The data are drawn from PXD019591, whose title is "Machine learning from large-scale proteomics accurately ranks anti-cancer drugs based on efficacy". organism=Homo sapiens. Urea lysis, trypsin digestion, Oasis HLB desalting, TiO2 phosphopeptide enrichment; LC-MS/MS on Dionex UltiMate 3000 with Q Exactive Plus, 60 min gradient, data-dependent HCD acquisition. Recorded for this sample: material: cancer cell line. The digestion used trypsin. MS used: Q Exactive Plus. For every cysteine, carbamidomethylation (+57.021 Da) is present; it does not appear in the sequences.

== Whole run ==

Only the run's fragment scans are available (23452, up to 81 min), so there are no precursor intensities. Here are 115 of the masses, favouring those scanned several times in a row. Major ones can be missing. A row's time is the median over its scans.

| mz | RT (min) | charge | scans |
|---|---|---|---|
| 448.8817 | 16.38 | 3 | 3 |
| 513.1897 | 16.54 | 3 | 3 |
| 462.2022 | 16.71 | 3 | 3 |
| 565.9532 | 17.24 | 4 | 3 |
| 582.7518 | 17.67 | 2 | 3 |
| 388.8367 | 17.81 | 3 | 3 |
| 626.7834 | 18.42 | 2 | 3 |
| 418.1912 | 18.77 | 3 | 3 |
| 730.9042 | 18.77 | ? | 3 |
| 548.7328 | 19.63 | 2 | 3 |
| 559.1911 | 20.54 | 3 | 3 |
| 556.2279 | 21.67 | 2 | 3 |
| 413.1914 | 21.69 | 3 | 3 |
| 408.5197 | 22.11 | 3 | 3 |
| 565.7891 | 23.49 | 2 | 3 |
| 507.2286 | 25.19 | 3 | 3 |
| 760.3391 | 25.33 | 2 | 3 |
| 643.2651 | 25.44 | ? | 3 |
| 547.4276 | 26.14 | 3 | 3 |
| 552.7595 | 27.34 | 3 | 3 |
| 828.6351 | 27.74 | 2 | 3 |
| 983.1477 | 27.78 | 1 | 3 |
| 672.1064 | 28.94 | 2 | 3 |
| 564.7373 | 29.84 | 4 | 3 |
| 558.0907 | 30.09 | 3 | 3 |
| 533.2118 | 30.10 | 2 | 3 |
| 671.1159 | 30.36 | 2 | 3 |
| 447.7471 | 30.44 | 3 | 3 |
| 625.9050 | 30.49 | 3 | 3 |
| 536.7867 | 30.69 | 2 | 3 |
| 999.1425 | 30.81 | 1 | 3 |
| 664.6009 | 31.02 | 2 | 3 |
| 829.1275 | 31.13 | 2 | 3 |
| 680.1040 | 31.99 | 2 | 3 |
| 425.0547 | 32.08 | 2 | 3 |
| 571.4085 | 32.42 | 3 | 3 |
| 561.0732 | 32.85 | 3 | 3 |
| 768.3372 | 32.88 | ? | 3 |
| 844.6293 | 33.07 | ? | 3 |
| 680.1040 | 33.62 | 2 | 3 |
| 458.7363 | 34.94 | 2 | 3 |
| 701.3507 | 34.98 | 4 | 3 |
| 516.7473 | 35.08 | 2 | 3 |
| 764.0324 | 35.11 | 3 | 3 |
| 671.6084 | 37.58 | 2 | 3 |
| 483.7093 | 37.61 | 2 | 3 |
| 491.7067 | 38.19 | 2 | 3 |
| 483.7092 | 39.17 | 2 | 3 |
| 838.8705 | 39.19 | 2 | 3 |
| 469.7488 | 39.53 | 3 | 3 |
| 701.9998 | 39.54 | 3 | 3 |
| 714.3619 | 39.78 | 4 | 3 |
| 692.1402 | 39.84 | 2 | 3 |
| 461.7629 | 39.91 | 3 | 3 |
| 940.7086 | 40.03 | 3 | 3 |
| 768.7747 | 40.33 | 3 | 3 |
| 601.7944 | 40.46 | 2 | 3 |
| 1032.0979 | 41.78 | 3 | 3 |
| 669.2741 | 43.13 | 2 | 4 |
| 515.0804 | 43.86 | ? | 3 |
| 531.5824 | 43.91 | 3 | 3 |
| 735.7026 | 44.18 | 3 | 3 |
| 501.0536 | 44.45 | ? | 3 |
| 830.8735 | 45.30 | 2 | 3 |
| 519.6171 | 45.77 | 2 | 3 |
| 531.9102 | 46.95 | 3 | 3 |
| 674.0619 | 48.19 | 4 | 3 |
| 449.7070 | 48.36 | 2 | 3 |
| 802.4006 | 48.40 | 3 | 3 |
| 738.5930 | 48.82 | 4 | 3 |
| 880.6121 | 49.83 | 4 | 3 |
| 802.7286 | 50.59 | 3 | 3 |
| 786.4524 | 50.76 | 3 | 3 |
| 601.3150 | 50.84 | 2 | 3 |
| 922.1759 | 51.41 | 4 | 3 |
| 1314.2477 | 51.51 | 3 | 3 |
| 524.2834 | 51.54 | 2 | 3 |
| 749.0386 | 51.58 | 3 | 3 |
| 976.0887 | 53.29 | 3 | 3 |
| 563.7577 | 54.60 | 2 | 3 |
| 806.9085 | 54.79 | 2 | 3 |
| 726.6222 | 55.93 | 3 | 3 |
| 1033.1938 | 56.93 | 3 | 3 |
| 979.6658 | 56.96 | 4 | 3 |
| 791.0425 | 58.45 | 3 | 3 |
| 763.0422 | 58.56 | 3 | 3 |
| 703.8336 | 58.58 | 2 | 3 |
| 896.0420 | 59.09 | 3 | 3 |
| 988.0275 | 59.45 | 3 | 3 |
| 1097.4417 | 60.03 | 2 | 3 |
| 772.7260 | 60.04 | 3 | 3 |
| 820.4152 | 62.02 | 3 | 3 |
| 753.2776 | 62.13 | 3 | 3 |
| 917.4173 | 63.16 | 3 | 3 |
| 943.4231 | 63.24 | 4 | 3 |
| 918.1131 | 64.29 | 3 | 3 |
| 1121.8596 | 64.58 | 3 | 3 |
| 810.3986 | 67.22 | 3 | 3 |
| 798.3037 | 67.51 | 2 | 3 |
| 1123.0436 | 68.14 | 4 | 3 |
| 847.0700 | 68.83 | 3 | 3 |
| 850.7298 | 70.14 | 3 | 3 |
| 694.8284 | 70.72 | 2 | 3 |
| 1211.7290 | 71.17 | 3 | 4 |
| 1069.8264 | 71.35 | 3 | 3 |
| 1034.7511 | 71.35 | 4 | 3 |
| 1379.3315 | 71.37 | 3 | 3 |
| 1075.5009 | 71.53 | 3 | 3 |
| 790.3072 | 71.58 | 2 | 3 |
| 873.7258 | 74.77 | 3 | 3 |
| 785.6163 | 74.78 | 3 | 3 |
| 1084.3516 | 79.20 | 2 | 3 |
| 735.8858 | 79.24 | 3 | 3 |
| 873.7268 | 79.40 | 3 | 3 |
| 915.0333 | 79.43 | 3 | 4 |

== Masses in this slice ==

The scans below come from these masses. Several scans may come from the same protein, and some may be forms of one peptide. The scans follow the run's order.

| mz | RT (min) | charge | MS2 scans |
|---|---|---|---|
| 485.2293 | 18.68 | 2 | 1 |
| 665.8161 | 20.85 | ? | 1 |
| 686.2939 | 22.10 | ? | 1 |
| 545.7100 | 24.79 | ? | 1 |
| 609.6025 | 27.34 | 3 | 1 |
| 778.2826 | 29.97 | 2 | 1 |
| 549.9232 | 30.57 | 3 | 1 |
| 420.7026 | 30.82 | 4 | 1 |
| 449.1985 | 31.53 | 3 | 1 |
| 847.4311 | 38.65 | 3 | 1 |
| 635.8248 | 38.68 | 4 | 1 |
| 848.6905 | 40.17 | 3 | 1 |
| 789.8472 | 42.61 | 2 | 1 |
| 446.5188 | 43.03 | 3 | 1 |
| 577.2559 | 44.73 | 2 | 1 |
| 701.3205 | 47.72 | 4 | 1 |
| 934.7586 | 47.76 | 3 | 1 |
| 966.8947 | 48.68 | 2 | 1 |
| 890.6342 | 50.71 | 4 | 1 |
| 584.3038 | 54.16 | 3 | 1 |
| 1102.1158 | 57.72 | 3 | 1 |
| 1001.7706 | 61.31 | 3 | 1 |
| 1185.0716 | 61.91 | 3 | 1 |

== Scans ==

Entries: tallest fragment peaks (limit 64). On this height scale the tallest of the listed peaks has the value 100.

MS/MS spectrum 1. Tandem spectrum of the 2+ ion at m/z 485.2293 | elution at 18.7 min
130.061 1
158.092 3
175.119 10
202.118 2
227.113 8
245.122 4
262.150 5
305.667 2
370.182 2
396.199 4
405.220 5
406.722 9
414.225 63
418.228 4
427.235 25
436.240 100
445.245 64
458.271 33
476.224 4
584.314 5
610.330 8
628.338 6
Fragment assignments: 158.09: y1-NH3 | 175.12: y1 | 227.11: b2-NH3 | 245.12: y2-NH3 | 262.15: y2 | 305.67: b6-H3PO4++ | 436.24: precursor-H3PO4++ | 458.27: y4 | 476.22: precursor-H2O++ | 610.33: b6-H3PO4 | 628.34: y6-H3PO4
Best hit: SRTS(ph)PVSR
Confidence: 0.85
Close rivals: SRT(ph)SPVSR [0.10]

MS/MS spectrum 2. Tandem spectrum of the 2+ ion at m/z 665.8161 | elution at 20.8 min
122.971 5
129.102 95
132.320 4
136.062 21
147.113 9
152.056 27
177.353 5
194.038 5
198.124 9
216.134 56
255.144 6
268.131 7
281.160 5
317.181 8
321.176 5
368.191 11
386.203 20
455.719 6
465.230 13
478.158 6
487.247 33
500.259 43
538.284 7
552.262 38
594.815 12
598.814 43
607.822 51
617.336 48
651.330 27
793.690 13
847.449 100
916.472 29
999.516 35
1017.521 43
Fragment assignments: 129.10: y1-H2O | 147.11: y1 | 198.12: b2-H2O | 216.13: b2 | 317.18: b3 | 321.18: y3 | 386.20: b4-H3PO4 | 465.23: y5 | 500.26: b11-H3PO4++ | 552.26: y6 | 651.33: y7 | 847.45: y9 | 916.47: y10-H3PO4 | 999.52: b11-H3PO4 | 1017.52: y11-H3PO4
Best hit: SKTS(ph)PVVSGSSSK
Confidence: 0.99

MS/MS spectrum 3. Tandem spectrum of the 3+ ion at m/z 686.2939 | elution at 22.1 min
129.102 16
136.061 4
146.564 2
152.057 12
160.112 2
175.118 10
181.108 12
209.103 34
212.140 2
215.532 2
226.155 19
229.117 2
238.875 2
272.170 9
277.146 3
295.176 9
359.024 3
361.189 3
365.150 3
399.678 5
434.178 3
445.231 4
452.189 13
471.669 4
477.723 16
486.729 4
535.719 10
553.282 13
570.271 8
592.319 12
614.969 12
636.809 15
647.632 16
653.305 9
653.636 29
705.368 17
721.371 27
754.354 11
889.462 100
Fragment assignments: 175.12: y1 | 181.11: a2 | 209.10: b2 | 226.16: internal PK | 277.15: y5++ | 361.19: y7++ | 445.23: y9++ | 452.19: b5-H3PO4 | 471.67: b9-H3PO4++ | 535.72: b10-H3PO4++ | 553.28: y5 | 592.32: y12-H3PO4++ | 653.64: precursor-H3PO4+++ | 705.37: y14-H3PO4++ | 721.37: y7 | 754.35: y14++ | 889.46: y9
Best hit: HASSS(ph)PES(ph)PKPAPAPGSHR
Confidence: 0.70
Close rivals: HAS(ph)SSPES(ph)PKPAPAPGSHR [0.15]; HASS(ph)SPES(ph)PKPAPAPGSHR [0.10]

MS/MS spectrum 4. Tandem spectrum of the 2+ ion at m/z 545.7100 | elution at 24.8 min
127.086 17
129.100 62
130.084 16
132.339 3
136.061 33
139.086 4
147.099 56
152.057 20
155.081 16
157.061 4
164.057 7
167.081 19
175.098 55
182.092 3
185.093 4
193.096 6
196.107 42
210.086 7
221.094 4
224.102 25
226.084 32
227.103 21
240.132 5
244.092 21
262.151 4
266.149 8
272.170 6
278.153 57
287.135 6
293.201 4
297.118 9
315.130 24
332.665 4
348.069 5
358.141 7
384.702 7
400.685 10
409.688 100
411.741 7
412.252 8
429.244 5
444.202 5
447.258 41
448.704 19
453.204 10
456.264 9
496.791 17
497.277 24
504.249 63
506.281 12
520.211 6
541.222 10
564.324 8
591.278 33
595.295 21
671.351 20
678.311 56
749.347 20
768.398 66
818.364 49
Fragment assignments: 130.08: y1-NH3 | 157.06: b2-H2O | 244.09: b3-H3PO4 | 278.15: y2 | 287.14: y5-H2O++ | 315.13: b4-H3PO4 | 358.14: internal PEM | 409.69: y8-H3PO4++ | 453.20: y9-H3PO4++ | 504.25: y4 | 591.28: y5 | 678.31: y6 | 749.35: y7 | 818.36: y8-H3PO4
Best hit: SSS(ph)ASSPEMK
Confidence: 0.85
Close rivals: SS(ph)SASSPEMK [0.10]

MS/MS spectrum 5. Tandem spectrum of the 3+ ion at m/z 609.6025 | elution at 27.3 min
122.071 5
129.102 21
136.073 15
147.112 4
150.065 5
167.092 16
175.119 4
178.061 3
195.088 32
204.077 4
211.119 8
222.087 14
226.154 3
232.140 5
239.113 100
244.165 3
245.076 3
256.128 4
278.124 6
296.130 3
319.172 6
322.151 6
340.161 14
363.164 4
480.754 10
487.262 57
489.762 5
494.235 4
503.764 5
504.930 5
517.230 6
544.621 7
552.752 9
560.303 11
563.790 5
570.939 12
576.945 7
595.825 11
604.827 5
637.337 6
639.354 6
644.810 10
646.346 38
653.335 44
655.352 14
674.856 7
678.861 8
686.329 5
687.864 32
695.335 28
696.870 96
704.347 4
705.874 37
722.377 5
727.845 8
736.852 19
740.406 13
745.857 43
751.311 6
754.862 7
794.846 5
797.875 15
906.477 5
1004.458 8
Fragment assignments: 175.12: y1 | 211.12: a2 | 232.14: y2 | 239.11: b2 | 256.13: internal PAS | 319.17: y3 | 322.15: b3-H2O | 340.16: b3 | 487.26: y5 | 489.76: b10-H3PO4++ | 494.24: b5-H2O | 517.23: y10-H3PO4++ | 552.75: y11-H3PO4++ | 576.95: precursor-H3PO4+++ | 644.81: y13-H3PO4++ | 653.34: y7-H3PO4 | 695.34: y14-H3PO4++ | 745.86: y15-H3PO4++ | 751.31: y7 | 794.85: y15++
Best hit: THTTALAGRS(ph)PS(ph)PASGR
Confidence: 0.99

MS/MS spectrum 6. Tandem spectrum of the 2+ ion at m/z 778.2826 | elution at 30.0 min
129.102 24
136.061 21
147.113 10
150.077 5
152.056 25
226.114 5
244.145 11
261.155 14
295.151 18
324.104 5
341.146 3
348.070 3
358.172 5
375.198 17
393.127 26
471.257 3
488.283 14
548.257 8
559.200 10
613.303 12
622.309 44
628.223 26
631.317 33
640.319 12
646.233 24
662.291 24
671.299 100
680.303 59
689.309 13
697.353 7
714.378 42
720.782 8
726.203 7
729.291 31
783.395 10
Fragment assignments: 129.10: y1-H2O | 147.11: y1 | 261.16: y2 | 324.10: b2 | 358.17: y3-NH3 | 375.20: y3 | 393.13: b3-H3PO4 | 471.26: y4-NH3 | 488.28: y4 | 697.35: y6-NH3 | 714.38: y6 | 729.29: precursor-H3PO4++ | 783.40: y7-H3PO4
Best hit: S(ph)RS(ph)PSS(ph)PELNNK
Confidence: 0.85
Close rivals: S(ph)RS(ph)PS(ph)SPELNNK [0.05]

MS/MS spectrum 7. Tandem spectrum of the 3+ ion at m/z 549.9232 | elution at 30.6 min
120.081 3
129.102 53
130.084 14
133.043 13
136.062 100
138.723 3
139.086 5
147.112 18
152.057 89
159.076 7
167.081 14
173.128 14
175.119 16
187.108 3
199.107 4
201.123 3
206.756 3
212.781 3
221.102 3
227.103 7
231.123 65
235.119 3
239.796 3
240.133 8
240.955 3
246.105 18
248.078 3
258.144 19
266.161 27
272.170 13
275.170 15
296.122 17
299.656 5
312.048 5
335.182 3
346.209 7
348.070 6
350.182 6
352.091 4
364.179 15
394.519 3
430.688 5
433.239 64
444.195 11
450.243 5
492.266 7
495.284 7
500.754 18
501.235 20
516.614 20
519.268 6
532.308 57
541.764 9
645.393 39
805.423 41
Fragment assignments: 129.10: y1-H2O | 130.08: y1-NH3 | 133.04: imm. C(cam) | 147.11: y1 | 258.14: y2-NH3 | 266.16: b2 | 275.17: y2 | 346.21: y3 | 352.09: internal PSS(ph) | 433.24: y4 | 450.24: b4 | 519.27: b5-H3PO4 | 532.31: y5 | 645.39: y6 | 805.42: y7
Best hit: KHPSS(ph)PECLVSAQK
Confidence: 0.95

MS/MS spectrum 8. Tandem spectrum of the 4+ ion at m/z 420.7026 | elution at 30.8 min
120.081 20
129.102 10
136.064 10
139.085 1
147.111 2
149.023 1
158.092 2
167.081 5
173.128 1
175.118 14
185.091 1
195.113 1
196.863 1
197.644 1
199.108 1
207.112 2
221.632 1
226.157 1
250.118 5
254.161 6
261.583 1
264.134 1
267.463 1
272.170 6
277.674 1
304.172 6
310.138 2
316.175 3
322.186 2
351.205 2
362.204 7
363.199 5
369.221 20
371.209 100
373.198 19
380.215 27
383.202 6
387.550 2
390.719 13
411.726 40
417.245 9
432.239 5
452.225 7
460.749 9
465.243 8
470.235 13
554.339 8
Fragment assignments: 120.08: imm. F | 158.09: y1-NH3 | 175.12: y1 | 254.16: b2 | 272.17: y2 | 277.67: y5++ | 383.20: b3 | 390.72: y7++ | 432.24: y8-H3PO4++ | 452.23: b4-H2O | 470.24: b4 | 554.34: y5
Best hit: RPESFTT(ph)PEGPKPR selected as M+1
Confidence: 0.55

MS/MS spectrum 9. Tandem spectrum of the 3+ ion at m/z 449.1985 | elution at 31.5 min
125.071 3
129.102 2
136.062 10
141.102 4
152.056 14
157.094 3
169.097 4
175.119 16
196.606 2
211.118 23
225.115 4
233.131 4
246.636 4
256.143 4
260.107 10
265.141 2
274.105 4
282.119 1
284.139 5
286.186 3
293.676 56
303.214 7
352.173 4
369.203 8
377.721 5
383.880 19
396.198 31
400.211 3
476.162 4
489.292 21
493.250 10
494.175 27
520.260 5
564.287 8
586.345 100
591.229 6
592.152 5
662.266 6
Fragment assignments: 141.10: internal PA-CO | 169.10: internal PA | 175.12: y1 | 256.14: internal PW-CO | 284.14: internal PW | 286.19: y2-NH3 | 293.68: y4++ | 303.21: y2 | 369.20: y6-NH3++ | 377.72: y6++ | 489.29: y3 | 494.18: b4-H3PO4 | 586.35: y4 | 591.23: b5-H3PO4 | 592.15: b4 | 662.27: b6-H3PO4
Best hit: S(ph)RTS(ph)PAPWKR
Confidence: 0.65
Close rivals: SRT(ph)S(ph)PAPWKR [0.25]; S(ph)RT(ph)SPAPWKR [0.10]

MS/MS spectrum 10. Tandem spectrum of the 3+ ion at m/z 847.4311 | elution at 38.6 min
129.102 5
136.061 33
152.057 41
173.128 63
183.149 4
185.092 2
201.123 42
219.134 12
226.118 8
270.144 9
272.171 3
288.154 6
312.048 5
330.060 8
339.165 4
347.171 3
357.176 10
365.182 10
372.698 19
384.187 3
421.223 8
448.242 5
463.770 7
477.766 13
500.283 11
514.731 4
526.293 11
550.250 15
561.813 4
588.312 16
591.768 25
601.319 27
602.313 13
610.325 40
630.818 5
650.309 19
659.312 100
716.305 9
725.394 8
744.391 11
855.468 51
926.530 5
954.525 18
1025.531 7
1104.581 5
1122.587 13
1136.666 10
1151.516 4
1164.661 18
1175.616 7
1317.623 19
Fragment assignments: 129.10: y1-H2O | 372.70: b7++ | 421.22: b8++ | 448.24: b4 | 477.77: b9++ | 500.28: y4 | 526.29: b10++ | 725.39: y6 | 744.39: b7 | 926.53: a9 | 954.53: b9 | 1136.67: a11 | 1151.52: y10 | 1164.66: b11
Best hit: RPGHPAQPLPLPQTASS(ph)PQPQQK
Confidence: 0.55
Close rivals: RPGHPAQPLPLPQTAS(ph)SPQPQQK [0.25]; RPGHPAQPLPLPQT(ph)ASSPQPQQK [0.05]

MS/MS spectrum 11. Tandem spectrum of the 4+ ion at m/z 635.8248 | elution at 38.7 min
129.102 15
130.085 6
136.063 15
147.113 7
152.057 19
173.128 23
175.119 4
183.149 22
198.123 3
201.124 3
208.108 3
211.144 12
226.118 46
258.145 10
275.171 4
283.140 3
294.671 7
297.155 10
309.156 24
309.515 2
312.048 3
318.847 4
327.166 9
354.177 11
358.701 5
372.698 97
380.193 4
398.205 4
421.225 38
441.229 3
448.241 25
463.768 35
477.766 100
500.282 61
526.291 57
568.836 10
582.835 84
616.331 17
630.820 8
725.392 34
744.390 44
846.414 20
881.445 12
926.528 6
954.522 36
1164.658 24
Fragment assignments: 129.10: y1-H2O | 130.09: y1-NH3 | 147.11: y1 | 183.15: internal PL-CO | 198.12: internal QP-CO | 211.14: internal PL | 226.12: internal QP | 258.15: y2-NH3 | 275.17: y2 | 297.16: internal PAQ | 309.16: internal PQT-H2O | 318.85: b9+++ | 327.17: internal PQT | 354.18: internal QPQ | 372.70: b7++ | 398.21: internal PQTA | 421.23: b8++ | 441.23: y8-H3PO4++ | 448.24: b4 | 477.77: b9++ | 500.28: y4 | 526.29: b10++ | 582.84: b11++ | 616.33: b6 | 725.39: y6 | 744.39: b7 | 881.45: y8-H3PO4 | 926.53: a9 | 954.52: b9 | 1164.66: b11
Best hit: RPGHPAQPLPLPQTASS(ph)PQPQQK
Confidence: 0.80
Close rivals: RPGHPAQPLPLPQTAS(ph)SPQPQQK [0.15]

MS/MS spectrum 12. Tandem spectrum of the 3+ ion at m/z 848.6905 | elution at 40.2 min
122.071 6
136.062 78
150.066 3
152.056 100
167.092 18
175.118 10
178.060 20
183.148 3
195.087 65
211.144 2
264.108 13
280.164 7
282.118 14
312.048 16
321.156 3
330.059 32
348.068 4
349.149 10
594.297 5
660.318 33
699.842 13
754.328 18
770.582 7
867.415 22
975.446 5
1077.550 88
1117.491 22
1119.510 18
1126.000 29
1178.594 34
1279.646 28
Fragment assignments: 167.09: a2 | 175.12: y1 | 183.15: internal PI-CO | 195.09: b2 | 211.14: internal PI | 264.11: b3-H2O | 282.12: b3 | 321.16: y2-NH3 | 594.30: y5 | 699.84: y12-H2O++ | 754.33: y6 | 867.42: y7 | 1077.55: y9 | 1178.59: y10 | 1279.65: y11
Best hit: GHSTGYES(ph)DNHTTPILCGAQYR
Confidence: 0.35
Close rivals: GHSTGY(ph)ESDNHTTPILCGAQYR [0.35]; GHST(ph)GYESDNHTTPILCGAQYR [0.10]

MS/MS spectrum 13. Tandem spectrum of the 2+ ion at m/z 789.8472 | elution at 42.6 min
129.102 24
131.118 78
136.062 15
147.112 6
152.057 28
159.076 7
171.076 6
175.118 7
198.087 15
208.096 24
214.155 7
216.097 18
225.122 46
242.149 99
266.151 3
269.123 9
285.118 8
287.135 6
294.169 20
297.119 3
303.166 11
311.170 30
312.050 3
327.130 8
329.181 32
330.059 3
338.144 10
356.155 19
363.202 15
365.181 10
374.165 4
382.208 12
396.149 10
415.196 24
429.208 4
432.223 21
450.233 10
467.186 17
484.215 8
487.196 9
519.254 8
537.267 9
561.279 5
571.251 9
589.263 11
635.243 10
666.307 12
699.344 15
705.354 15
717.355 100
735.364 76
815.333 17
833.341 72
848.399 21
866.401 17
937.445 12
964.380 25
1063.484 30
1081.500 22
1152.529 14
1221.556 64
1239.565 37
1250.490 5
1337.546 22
Fragment assignments: 129.10: y1-H2O | 147.11: y1 | 159.08: internal SA | 198.09: internal QS-H2O | 214.16: a2 | 216.10: internal QS | 225.12: b2-NH3 | 242.15: b2 | 269.12: internal QSA-H2O | 287.14: internal QSA | 311.17: b3-H2O | 329.18: b3 | 363.20: y3-H3PO4 | 382.21: b4-H2O | 450.23: y4-H3PO4 | 537.27: y5-H3PO4 | 635.24: y5 | 735.36: y7-H3PO4 | 815.33: y7-H2O | 833.34: y7 | 866.40: y8-H3PO4 | 937.45: y9-H3PO4 | 964.38: y8 | 1081.50: y11-H3PO4 | 1152.53: y12-H3PO4 | 1239.57: y13-H3PO4 | 1337.55: y13
Best hit: LQSAGSAMPTSSS(ph)FK
Confidence: 0.80
Close rivals: LQSAGSAMPTSS(ph)SFK [0.15]

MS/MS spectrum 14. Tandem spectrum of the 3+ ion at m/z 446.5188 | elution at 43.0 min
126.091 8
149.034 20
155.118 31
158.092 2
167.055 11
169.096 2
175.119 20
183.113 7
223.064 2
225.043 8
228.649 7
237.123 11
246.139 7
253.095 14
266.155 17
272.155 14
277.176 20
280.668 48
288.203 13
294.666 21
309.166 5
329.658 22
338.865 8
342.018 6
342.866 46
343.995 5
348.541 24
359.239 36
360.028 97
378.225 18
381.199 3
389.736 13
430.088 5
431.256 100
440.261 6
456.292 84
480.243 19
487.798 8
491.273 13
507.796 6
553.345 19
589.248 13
Fragment assignments: 158.09: y1-NH3 | 175.12: y1 | 183.11: b2-H3PO4 | 228.65: y4++ | 253.10: a2 | 277.18: y5++ | 288.20: y2 | 359.24: y3 | 389.74: y7-H3PO4++ | 456.29: y4 | 480.24: y8-H3PO4++ | 553.35: y5
Best hit: S(ph)LT(ph)RS(ph)PPAIR
Confidence: 0.98

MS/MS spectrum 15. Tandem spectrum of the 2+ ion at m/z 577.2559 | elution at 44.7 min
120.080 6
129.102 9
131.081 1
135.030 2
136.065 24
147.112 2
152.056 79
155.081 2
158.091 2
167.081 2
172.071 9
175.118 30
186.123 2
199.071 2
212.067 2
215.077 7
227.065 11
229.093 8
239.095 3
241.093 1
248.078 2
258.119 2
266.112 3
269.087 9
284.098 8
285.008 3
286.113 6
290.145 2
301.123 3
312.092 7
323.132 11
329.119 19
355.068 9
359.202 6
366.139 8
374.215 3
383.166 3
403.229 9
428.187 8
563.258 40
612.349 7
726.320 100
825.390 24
Fragment assignments: 158.09: y1-NH3 | 175.12: y1 | 215.08: b2 | 229.09: internal NN | 290.15: y2 | 301.12: a3 | 312.09: b3-NH3 | 329.12: b3 | 403.23: y3 | 428.19: b4 | 563.26: y4 | 726.32: y5 | 825.39: y6
Best hit: (carb)-GNNVYCLDR
Confidence: 0.85

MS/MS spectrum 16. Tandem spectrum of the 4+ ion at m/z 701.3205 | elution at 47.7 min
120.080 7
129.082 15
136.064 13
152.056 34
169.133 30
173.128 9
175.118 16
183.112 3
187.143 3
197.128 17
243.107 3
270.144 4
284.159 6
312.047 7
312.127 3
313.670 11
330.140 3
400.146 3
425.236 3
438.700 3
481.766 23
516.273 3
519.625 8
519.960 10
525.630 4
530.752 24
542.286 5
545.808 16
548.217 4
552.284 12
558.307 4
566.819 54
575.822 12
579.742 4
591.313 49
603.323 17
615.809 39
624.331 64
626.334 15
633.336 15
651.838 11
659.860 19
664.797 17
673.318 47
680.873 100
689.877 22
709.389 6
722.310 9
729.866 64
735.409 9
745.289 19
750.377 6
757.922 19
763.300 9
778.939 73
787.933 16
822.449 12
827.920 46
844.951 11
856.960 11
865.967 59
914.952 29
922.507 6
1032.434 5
Fragment assignments: 175.12: y1 | 284.16: internal SPV | 312.13: internal SNQ-H2O | 313.67: y5-H3PO4++ | 330.14: internal SNQ | 425.24: internal PVLD | 530.75: y8-H3PO4++ | 548.22: b6 | 579.74: y8++ | 615.81: y10-H3PO4++ | 626.33: y5-H3PO4 | 664.80: y10++ | 673.32: y11-H3PO4++ | 722.31: y11++ | 729.87: y12-H3PO4++ | 745.29: b8-H2O | 763.30: b8 | 827.92: y14-H3PO4++ | 914.95: y16-H3PO4++ | 1032.43: b11-H2O
Best hit: AGMSSNQSISSPVLDAVPRT(ph)PS(ph)RER
Confidence: 0.90

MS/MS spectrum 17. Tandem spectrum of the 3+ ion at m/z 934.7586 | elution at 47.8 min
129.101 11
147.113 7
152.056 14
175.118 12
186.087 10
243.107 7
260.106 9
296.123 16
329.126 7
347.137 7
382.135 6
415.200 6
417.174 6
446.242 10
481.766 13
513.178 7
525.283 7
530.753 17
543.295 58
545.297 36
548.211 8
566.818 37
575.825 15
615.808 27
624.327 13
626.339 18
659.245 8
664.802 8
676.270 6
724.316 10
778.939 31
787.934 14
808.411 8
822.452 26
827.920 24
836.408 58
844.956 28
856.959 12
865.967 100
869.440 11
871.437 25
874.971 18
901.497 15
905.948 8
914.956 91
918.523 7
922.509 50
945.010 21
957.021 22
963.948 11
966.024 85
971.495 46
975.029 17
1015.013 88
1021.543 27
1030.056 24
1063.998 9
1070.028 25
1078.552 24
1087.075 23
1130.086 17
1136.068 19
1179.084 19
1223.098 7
The same neutral mass as scan 16, in a different charge state and at about the same time. Shared peaks include that scan's b6, y1 and y10++.
Fragment assignments: 175.12: y1 | 260.11: b3 | 329.13: b4-H2O | 347.14: b4 | 417.17: internal SSNQ | 530.75: y8-H3PO4++ | 548.21: b6 | 615.81: y10-H3PO4++ | 626.34: y5-H3PO4 | 659.25: b7-NH3 | 664.80: y10++ | 676.27: b7 | 724.32: y5 | 827.92: y14-H3PO4++ | 871.44: y15-H3PO4++ | 914.96: y16-H3PO4++ | 963.95: y16++ | 971.50: y17-H3PO4++ | 1015.01: y18-H3PO4++ | 1064.00: y18++ | 1136.07: y20-H3PO4++ | 1223.10: y22-H3PO4++
Best hit: AGMSSNQSISSPVLDAVPRT(ph)PS(ph)RER
Confidence: 0.85
Close rivals: AGMSSNQSISS(ph)PVLDAVPRTPS(ph)RER [0.10]

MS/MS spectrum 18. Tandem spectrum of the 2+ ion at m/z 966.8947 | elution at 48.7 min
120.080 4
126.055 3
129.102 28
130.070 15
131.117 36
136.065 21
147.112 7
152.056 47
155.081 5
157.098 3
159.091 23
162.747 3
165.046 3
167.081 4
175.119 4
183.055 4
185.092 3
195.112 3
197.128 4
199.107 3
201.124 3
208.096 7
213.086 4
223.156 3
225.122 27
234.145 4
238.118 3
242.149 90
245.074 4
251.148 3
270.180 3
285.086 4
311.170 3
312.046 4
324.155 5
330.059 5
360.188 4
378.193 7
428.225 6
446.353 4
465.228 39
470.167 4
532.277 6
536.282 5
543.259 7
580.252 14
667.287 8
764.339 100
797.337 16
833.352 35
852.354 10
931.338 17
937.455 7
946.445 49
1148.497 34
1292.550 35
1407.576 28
Fragment assignments: 129.10: y1-H2O | 147.11: y1 | 157.10: internal PS-CO | 159.09: imm. W | 167.08: internal PS-H2O | 185.09: internal PS | 225.12: b2-NH3 | 234.15: y2 | 242.15: b2 | 360.19: y4-H2O | 378.19: y4 | 428.23: b3 | 465.23: y5 | 543.26: b4 | 580.25: y6 | 667.29: y7 | 764.34: y8 | 797.34: y16-H3PO4++ | 931.34: y9 | 946.45: y10-H3PO4 | 1148.50: y12-H3PO4 | 1292.55: y14-H3PO4 | 1407.58: y15-H3PO4
Best hit: LQWDGSSDLS(ph)PSDSGSSK
Confidence: 0.99

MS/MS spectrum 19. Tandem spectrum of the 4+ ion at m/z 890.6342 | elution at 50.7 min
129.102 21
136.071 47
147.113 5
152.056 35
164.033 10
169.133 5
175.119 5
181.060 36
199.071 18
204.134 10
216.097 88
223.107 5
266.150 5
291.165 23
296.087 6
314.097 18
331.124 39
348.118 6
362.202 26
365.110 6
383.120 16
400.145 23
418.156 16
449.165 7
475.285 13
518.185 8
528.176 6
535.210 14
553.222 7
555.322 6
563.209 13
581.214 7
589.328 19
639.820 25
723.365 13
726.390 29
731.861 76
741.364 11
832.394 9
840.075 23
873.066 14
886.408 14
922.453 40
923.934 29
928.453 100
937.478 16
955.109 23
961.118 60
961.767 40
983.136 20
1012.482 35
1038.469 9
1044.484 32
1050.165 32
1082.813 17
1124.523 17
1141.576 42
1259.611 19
Fragment assignments: 129.10: y1-H2O | 147.11: y1 | 199.07: b2-NH3 | 204.13: y2 | 216.10: b2 | 291.17: y3 | 314.10: b3-NH3 | 331.12: b3 | 362.20: y4 | 400.15: b4-H2O | 418.16: b4 | 475.29: y5 | 553.22: a5 | 563.21: b5-H2O | 581.21: b5 | 589.33: y6 | 639.82: y12++ | 726.39: y7 | 731.86: y14++ | 923.93: y18-H3PO4++ | 1141.58: y11 | 1259.61: y24-H3PO4++
Best hit: SQDSYPVS(ph)PRPFSSPSMS(ph)PSHGMNIHNLASGK
Confidence: 0.45
Close rivals: SQDSYPVSPRPFSS(ph)PSMS(ph)PSHGMNIHNLASGK [0.20]; SQDSYPVS(ph)PRPFSSPS(ph)MSPSHGMNIHNLASGK [0.10]; SQDSYPVSPRPFSS(ph)PS(ph)MSPSHGMNIHNLASGK [0.05]

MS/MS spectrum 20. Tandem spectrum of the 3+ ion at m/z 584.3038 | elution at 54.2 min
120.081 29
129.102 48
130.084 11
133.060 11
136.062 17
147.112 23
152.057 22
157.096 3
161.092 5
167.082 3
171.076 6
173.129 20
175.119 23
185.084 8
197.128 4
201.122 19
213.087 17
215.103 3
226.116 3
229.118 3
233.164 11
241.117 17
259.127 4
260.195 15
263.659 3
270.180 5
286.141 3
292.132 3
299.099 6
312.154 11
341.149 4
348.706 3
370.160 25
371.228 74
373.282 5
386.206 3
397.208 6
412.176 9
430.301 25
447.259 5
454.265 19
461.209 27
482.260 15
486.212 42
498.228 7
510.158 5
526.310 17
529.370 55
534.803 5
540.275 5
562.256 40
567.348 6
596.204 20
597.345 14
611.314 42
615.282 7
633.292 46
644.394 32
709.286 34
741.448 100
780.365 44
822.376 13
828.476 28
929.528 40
Fragment assignments: 129.10: y1-H2O | 130.08: y1-NH3 | 147.11: y1 | 157.10: internal VG | 201.12: internal DL-CO | 213.09: internal PD | 215.10: internal DV | 229.12: internal DL | 260.20: y2 | 270.18: internal VGL | 312.15: internal PDV | 371.23: y7++ | 373.28: y3 | 430.30: y4 | 482.26: internal PDVGL | 498.23: b5-H3PO4 | 510.16: internal NS(ph)DL | 529.37: y5 | 596.20: b5 | 611.31: b6-H3PO4 | 644.39: y6 | 709.29: b6 | 741.45: y7 | 822.38: b7 | 828.48: y8 | 929.53: y9
Best hit: AKNS(ph)DLLTSPDVGLLK
Confidence: 0.99

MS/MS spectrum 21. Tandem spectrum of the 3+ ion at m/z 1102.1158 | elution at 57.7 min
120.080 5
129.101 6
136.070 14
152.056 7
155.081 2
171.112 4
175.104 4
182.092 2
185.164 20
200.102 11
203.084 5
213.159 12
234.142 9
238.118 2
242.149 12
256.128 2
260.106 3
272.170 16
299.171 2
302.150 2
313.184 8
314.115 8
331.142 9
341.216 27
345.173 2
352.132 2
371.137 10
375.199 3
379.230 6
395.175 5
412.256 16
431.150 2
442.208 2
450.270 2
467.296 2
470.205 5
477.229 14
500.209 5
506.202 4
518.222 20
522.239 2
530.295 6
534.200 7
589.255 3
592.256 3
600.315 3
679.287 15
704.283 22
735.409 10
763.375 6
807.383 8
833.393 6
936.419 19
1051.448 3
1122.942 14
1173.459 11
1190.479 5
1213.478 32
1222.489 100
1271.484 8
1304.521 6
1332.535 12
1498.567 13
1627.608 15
Fragment assignments: 120.08: imm. F | 129.10: y1-H2O | 185.16: a2 | 200.10: internal QA | 203.08: internal AM | 213.16: b2 | 234.14: y2 | 238.12: internal PTG-H2O | 242.15: internal LQ | 256.13: internal PTG | 260.11: internal AMG | 313.18: internal LQA | 331.14: y6-H2O++ | 341.22: b3 | 345.17: y3-H2O | 352.13: internal MGY | 412.26: b4 | 477.23: y4 | 518.22: internal PTGFD | 534.20: internal IECM | 589.26: internal PTGFDA | 592.26: y5 | 600.32: b6 | 679.29: y6 | 763.38: b7 | 807.38: y7 | 936.42: y8 | 1051.45: y9 | 1222.49: y22-H3PO4++ | 1271.48: y22++ | 1304.52: b23-H2O++ | 1332.54: y24-H3PO4++ | 1498.57: y13-H3PO4 | 1627.61: y14-H3PO4
Best hit: VLQAMGYPTGFDADIECMS(ph)SDEKSDNESK
Confidence: 0.60
Close rivals: VLQAMGYPTGFDADIECMSS(ph)DEKSDNESK [0.35]

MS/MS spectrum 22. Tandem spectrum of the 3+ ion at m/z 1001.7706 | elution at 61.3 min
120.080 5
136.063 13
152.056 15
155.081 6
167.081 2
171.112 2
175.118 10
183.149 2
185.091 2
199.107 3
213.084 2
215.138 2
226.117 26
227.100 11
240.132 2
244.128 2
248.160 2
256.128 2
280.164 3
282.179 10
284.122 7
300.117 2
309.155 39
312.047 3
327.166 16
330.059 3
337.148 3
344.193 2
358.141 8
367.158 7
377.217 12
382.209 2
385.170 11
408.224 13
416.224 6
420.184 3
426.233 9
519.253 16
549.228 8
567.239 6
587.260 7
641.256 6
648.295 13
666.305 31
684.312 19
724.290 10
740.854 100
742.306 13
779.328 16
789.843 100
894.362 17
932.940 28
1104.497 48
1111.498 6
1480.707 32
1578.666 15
Fragment assignments: 155.08: internal PG | 171.11: internal TP-CO | 175.12: y1 | 199.11: internal TP | 226.12: internal PQ | 227.10: internal EP | 284.12: internal PGE | 309.16: internal PQT-H2O | 327.17: internal PQT | 358.14: internal PEM | 385.17: internal PGET | 426.23: internal PQTV | 519.25: y4 | 567.24: b5-H2O | 587.26: y10-H3PO4++ | 641.26: internal PEMPGE | 648.30: y5 | 666.31: b6-H2O | 684.31: b6 | 740.85: y13-H3PO4++ | 779.33: y6 | 789.84: y13++ | 894.36: y7 | 932.94: y17-H3PO4++ | 1104.50: y9 | 1111.50: y20-H3PO4++ | 1480.71: y13-H3PO4 | 1578.67: y13
Best hit: EEPQTVPEMPGETPPLS(ph)PIDMESQER
Confidence: 0.90

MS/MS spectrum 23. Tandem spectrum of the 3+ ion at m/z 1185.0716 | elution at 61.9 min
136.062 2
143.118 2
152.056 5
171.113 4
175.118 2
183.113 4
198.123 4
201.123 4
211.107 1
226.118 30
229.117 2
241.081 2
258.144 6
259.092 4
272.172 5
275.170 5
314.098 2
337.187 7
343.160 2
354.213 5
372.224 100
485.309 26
Fragment assignments: no ion series assigned
Best hit: unassigned

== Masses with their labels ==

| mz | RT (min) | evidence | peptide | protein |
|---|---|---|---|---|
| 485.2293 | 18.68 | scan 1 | SRTS(ph)PVSR (site uncertain) | SRRM2 |
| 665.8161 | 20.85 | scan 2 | SKTS(ph)PVVSGSSSK | CEP170 |
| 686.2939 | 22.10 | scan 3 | HASSS(ph)PES(ph)PKPAPAPGSHR (site uncertain) | SRRM2 |
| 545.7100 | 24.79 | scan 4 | SSS(ph)ASSPEMK (site uncertain) | SRRM2 |
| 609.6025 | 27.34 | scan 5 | THTTALAGRS(ph)PS(ph)PASGR | SRRM2 |
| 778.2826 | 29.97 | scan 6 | S(ph)RS(ph)PSS(ph)PELNNK (site uncertain) | SRRM2 |
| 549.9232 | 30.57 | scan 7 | KHPSS(ph)PECLVSAQK | NUMA1 |
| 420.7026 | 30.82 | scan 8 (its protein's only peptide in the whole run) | RPESFTT(ph)PEGPKPR selected as M+1 (uncertain) | SLBP, if the peptide is right (rests on one peptide) |
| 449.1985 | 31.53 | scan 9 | S(ph)RTS(ph)PAPWKR (site uncertain) | SRRM2 |
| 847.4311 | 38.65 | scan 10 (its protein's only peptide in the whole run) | RPGHPAQPLPLPQTASS(ph)PQPQQK (site uncertain) | PHLPP1 (rests on one peptide) |
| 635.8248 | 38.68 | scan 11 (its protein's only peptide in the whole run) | RPGHPAQPLPLPQTASS(ph)PQPQQK (site uncertain) | PHLPP1 (rests on one peptide) |
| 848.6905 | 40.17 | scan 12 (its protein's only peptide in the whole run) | GHSTGYES(ph)DNHTTPILCGAQYR (only a guess) | WT1, if the peptide is right (rests on one peptide) |
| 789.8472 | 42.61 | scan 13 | LQSAGSAMPTSSS(ph)FK (site uncertain) | CEP170 |
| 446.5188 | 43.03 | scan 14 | S(ph)LT(ph)RS(ph)PPAIR | SRRM2 |
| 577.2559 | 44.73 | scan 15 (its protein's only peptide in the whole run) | (carb)-GNNVYCLDR | COPA (rests on one peptide) |
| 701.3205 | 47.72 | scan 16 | AGMSSNQSISSPVLDAVPRT(ph)PS(ph)RER | SRRM2 |
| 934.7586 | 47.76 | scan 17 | AGMSSNQSISSPVLDAVPRT(ph)PS(ph)RER (site uncertain) | SRRM2 |
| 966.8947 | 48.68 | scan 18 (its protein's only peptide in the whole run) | LQWDGSSDLS(ph)PSDSGSSK | ATXN7L3 (rests on one peptide) |
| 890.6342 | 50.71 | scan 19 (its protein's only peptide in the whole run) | SQDSYPVS(ph)PRPFSSPSMS(ph)PSHGMNIHNLASGK (site uncertain) | RANBP9 (rests on one peptide) |
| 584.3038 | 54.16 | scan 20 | AKNS(ph)DLLTSPDVGLLK | JUN |
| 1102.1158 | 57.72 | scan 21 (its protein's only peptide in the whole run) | VLQAMGYPTGFDADIECMS(ph)SDEKSDNESK (site uncertain) | STRBP (rests on one peptide) |
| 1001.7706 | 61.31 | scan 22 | EEPQTVPEMPGETPPLS(ph)PIDMESQER | JUN |
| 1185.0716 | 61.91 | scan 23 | no label | - |

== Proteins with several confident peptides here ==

- Scans 1, 3, 4, 5, 6, 9, 14, 16 and 17: 8 peptides of Serine/arginine repetitive matrix protein 2 (SRRM2, Q9UQ35). These scans cover residues 286-302, 433-451, 1394-1428, 1497-1508, 1854-1863, 1890-1897 and 2067-2076 of its 2752 residues.
- Scans 2 and 13: 2 peptides of Centrosomal protein of 170 kDa (CEP170, Q5SW79). These scans cover residues 1076-1088 and 1268-1282 of its 1584 residues.
- Scans 20 and 22: 2 peptides of Transcription factor Jun (JUN, P05412). These scans cover residues 55-70 and 227-252 of its 331 residues.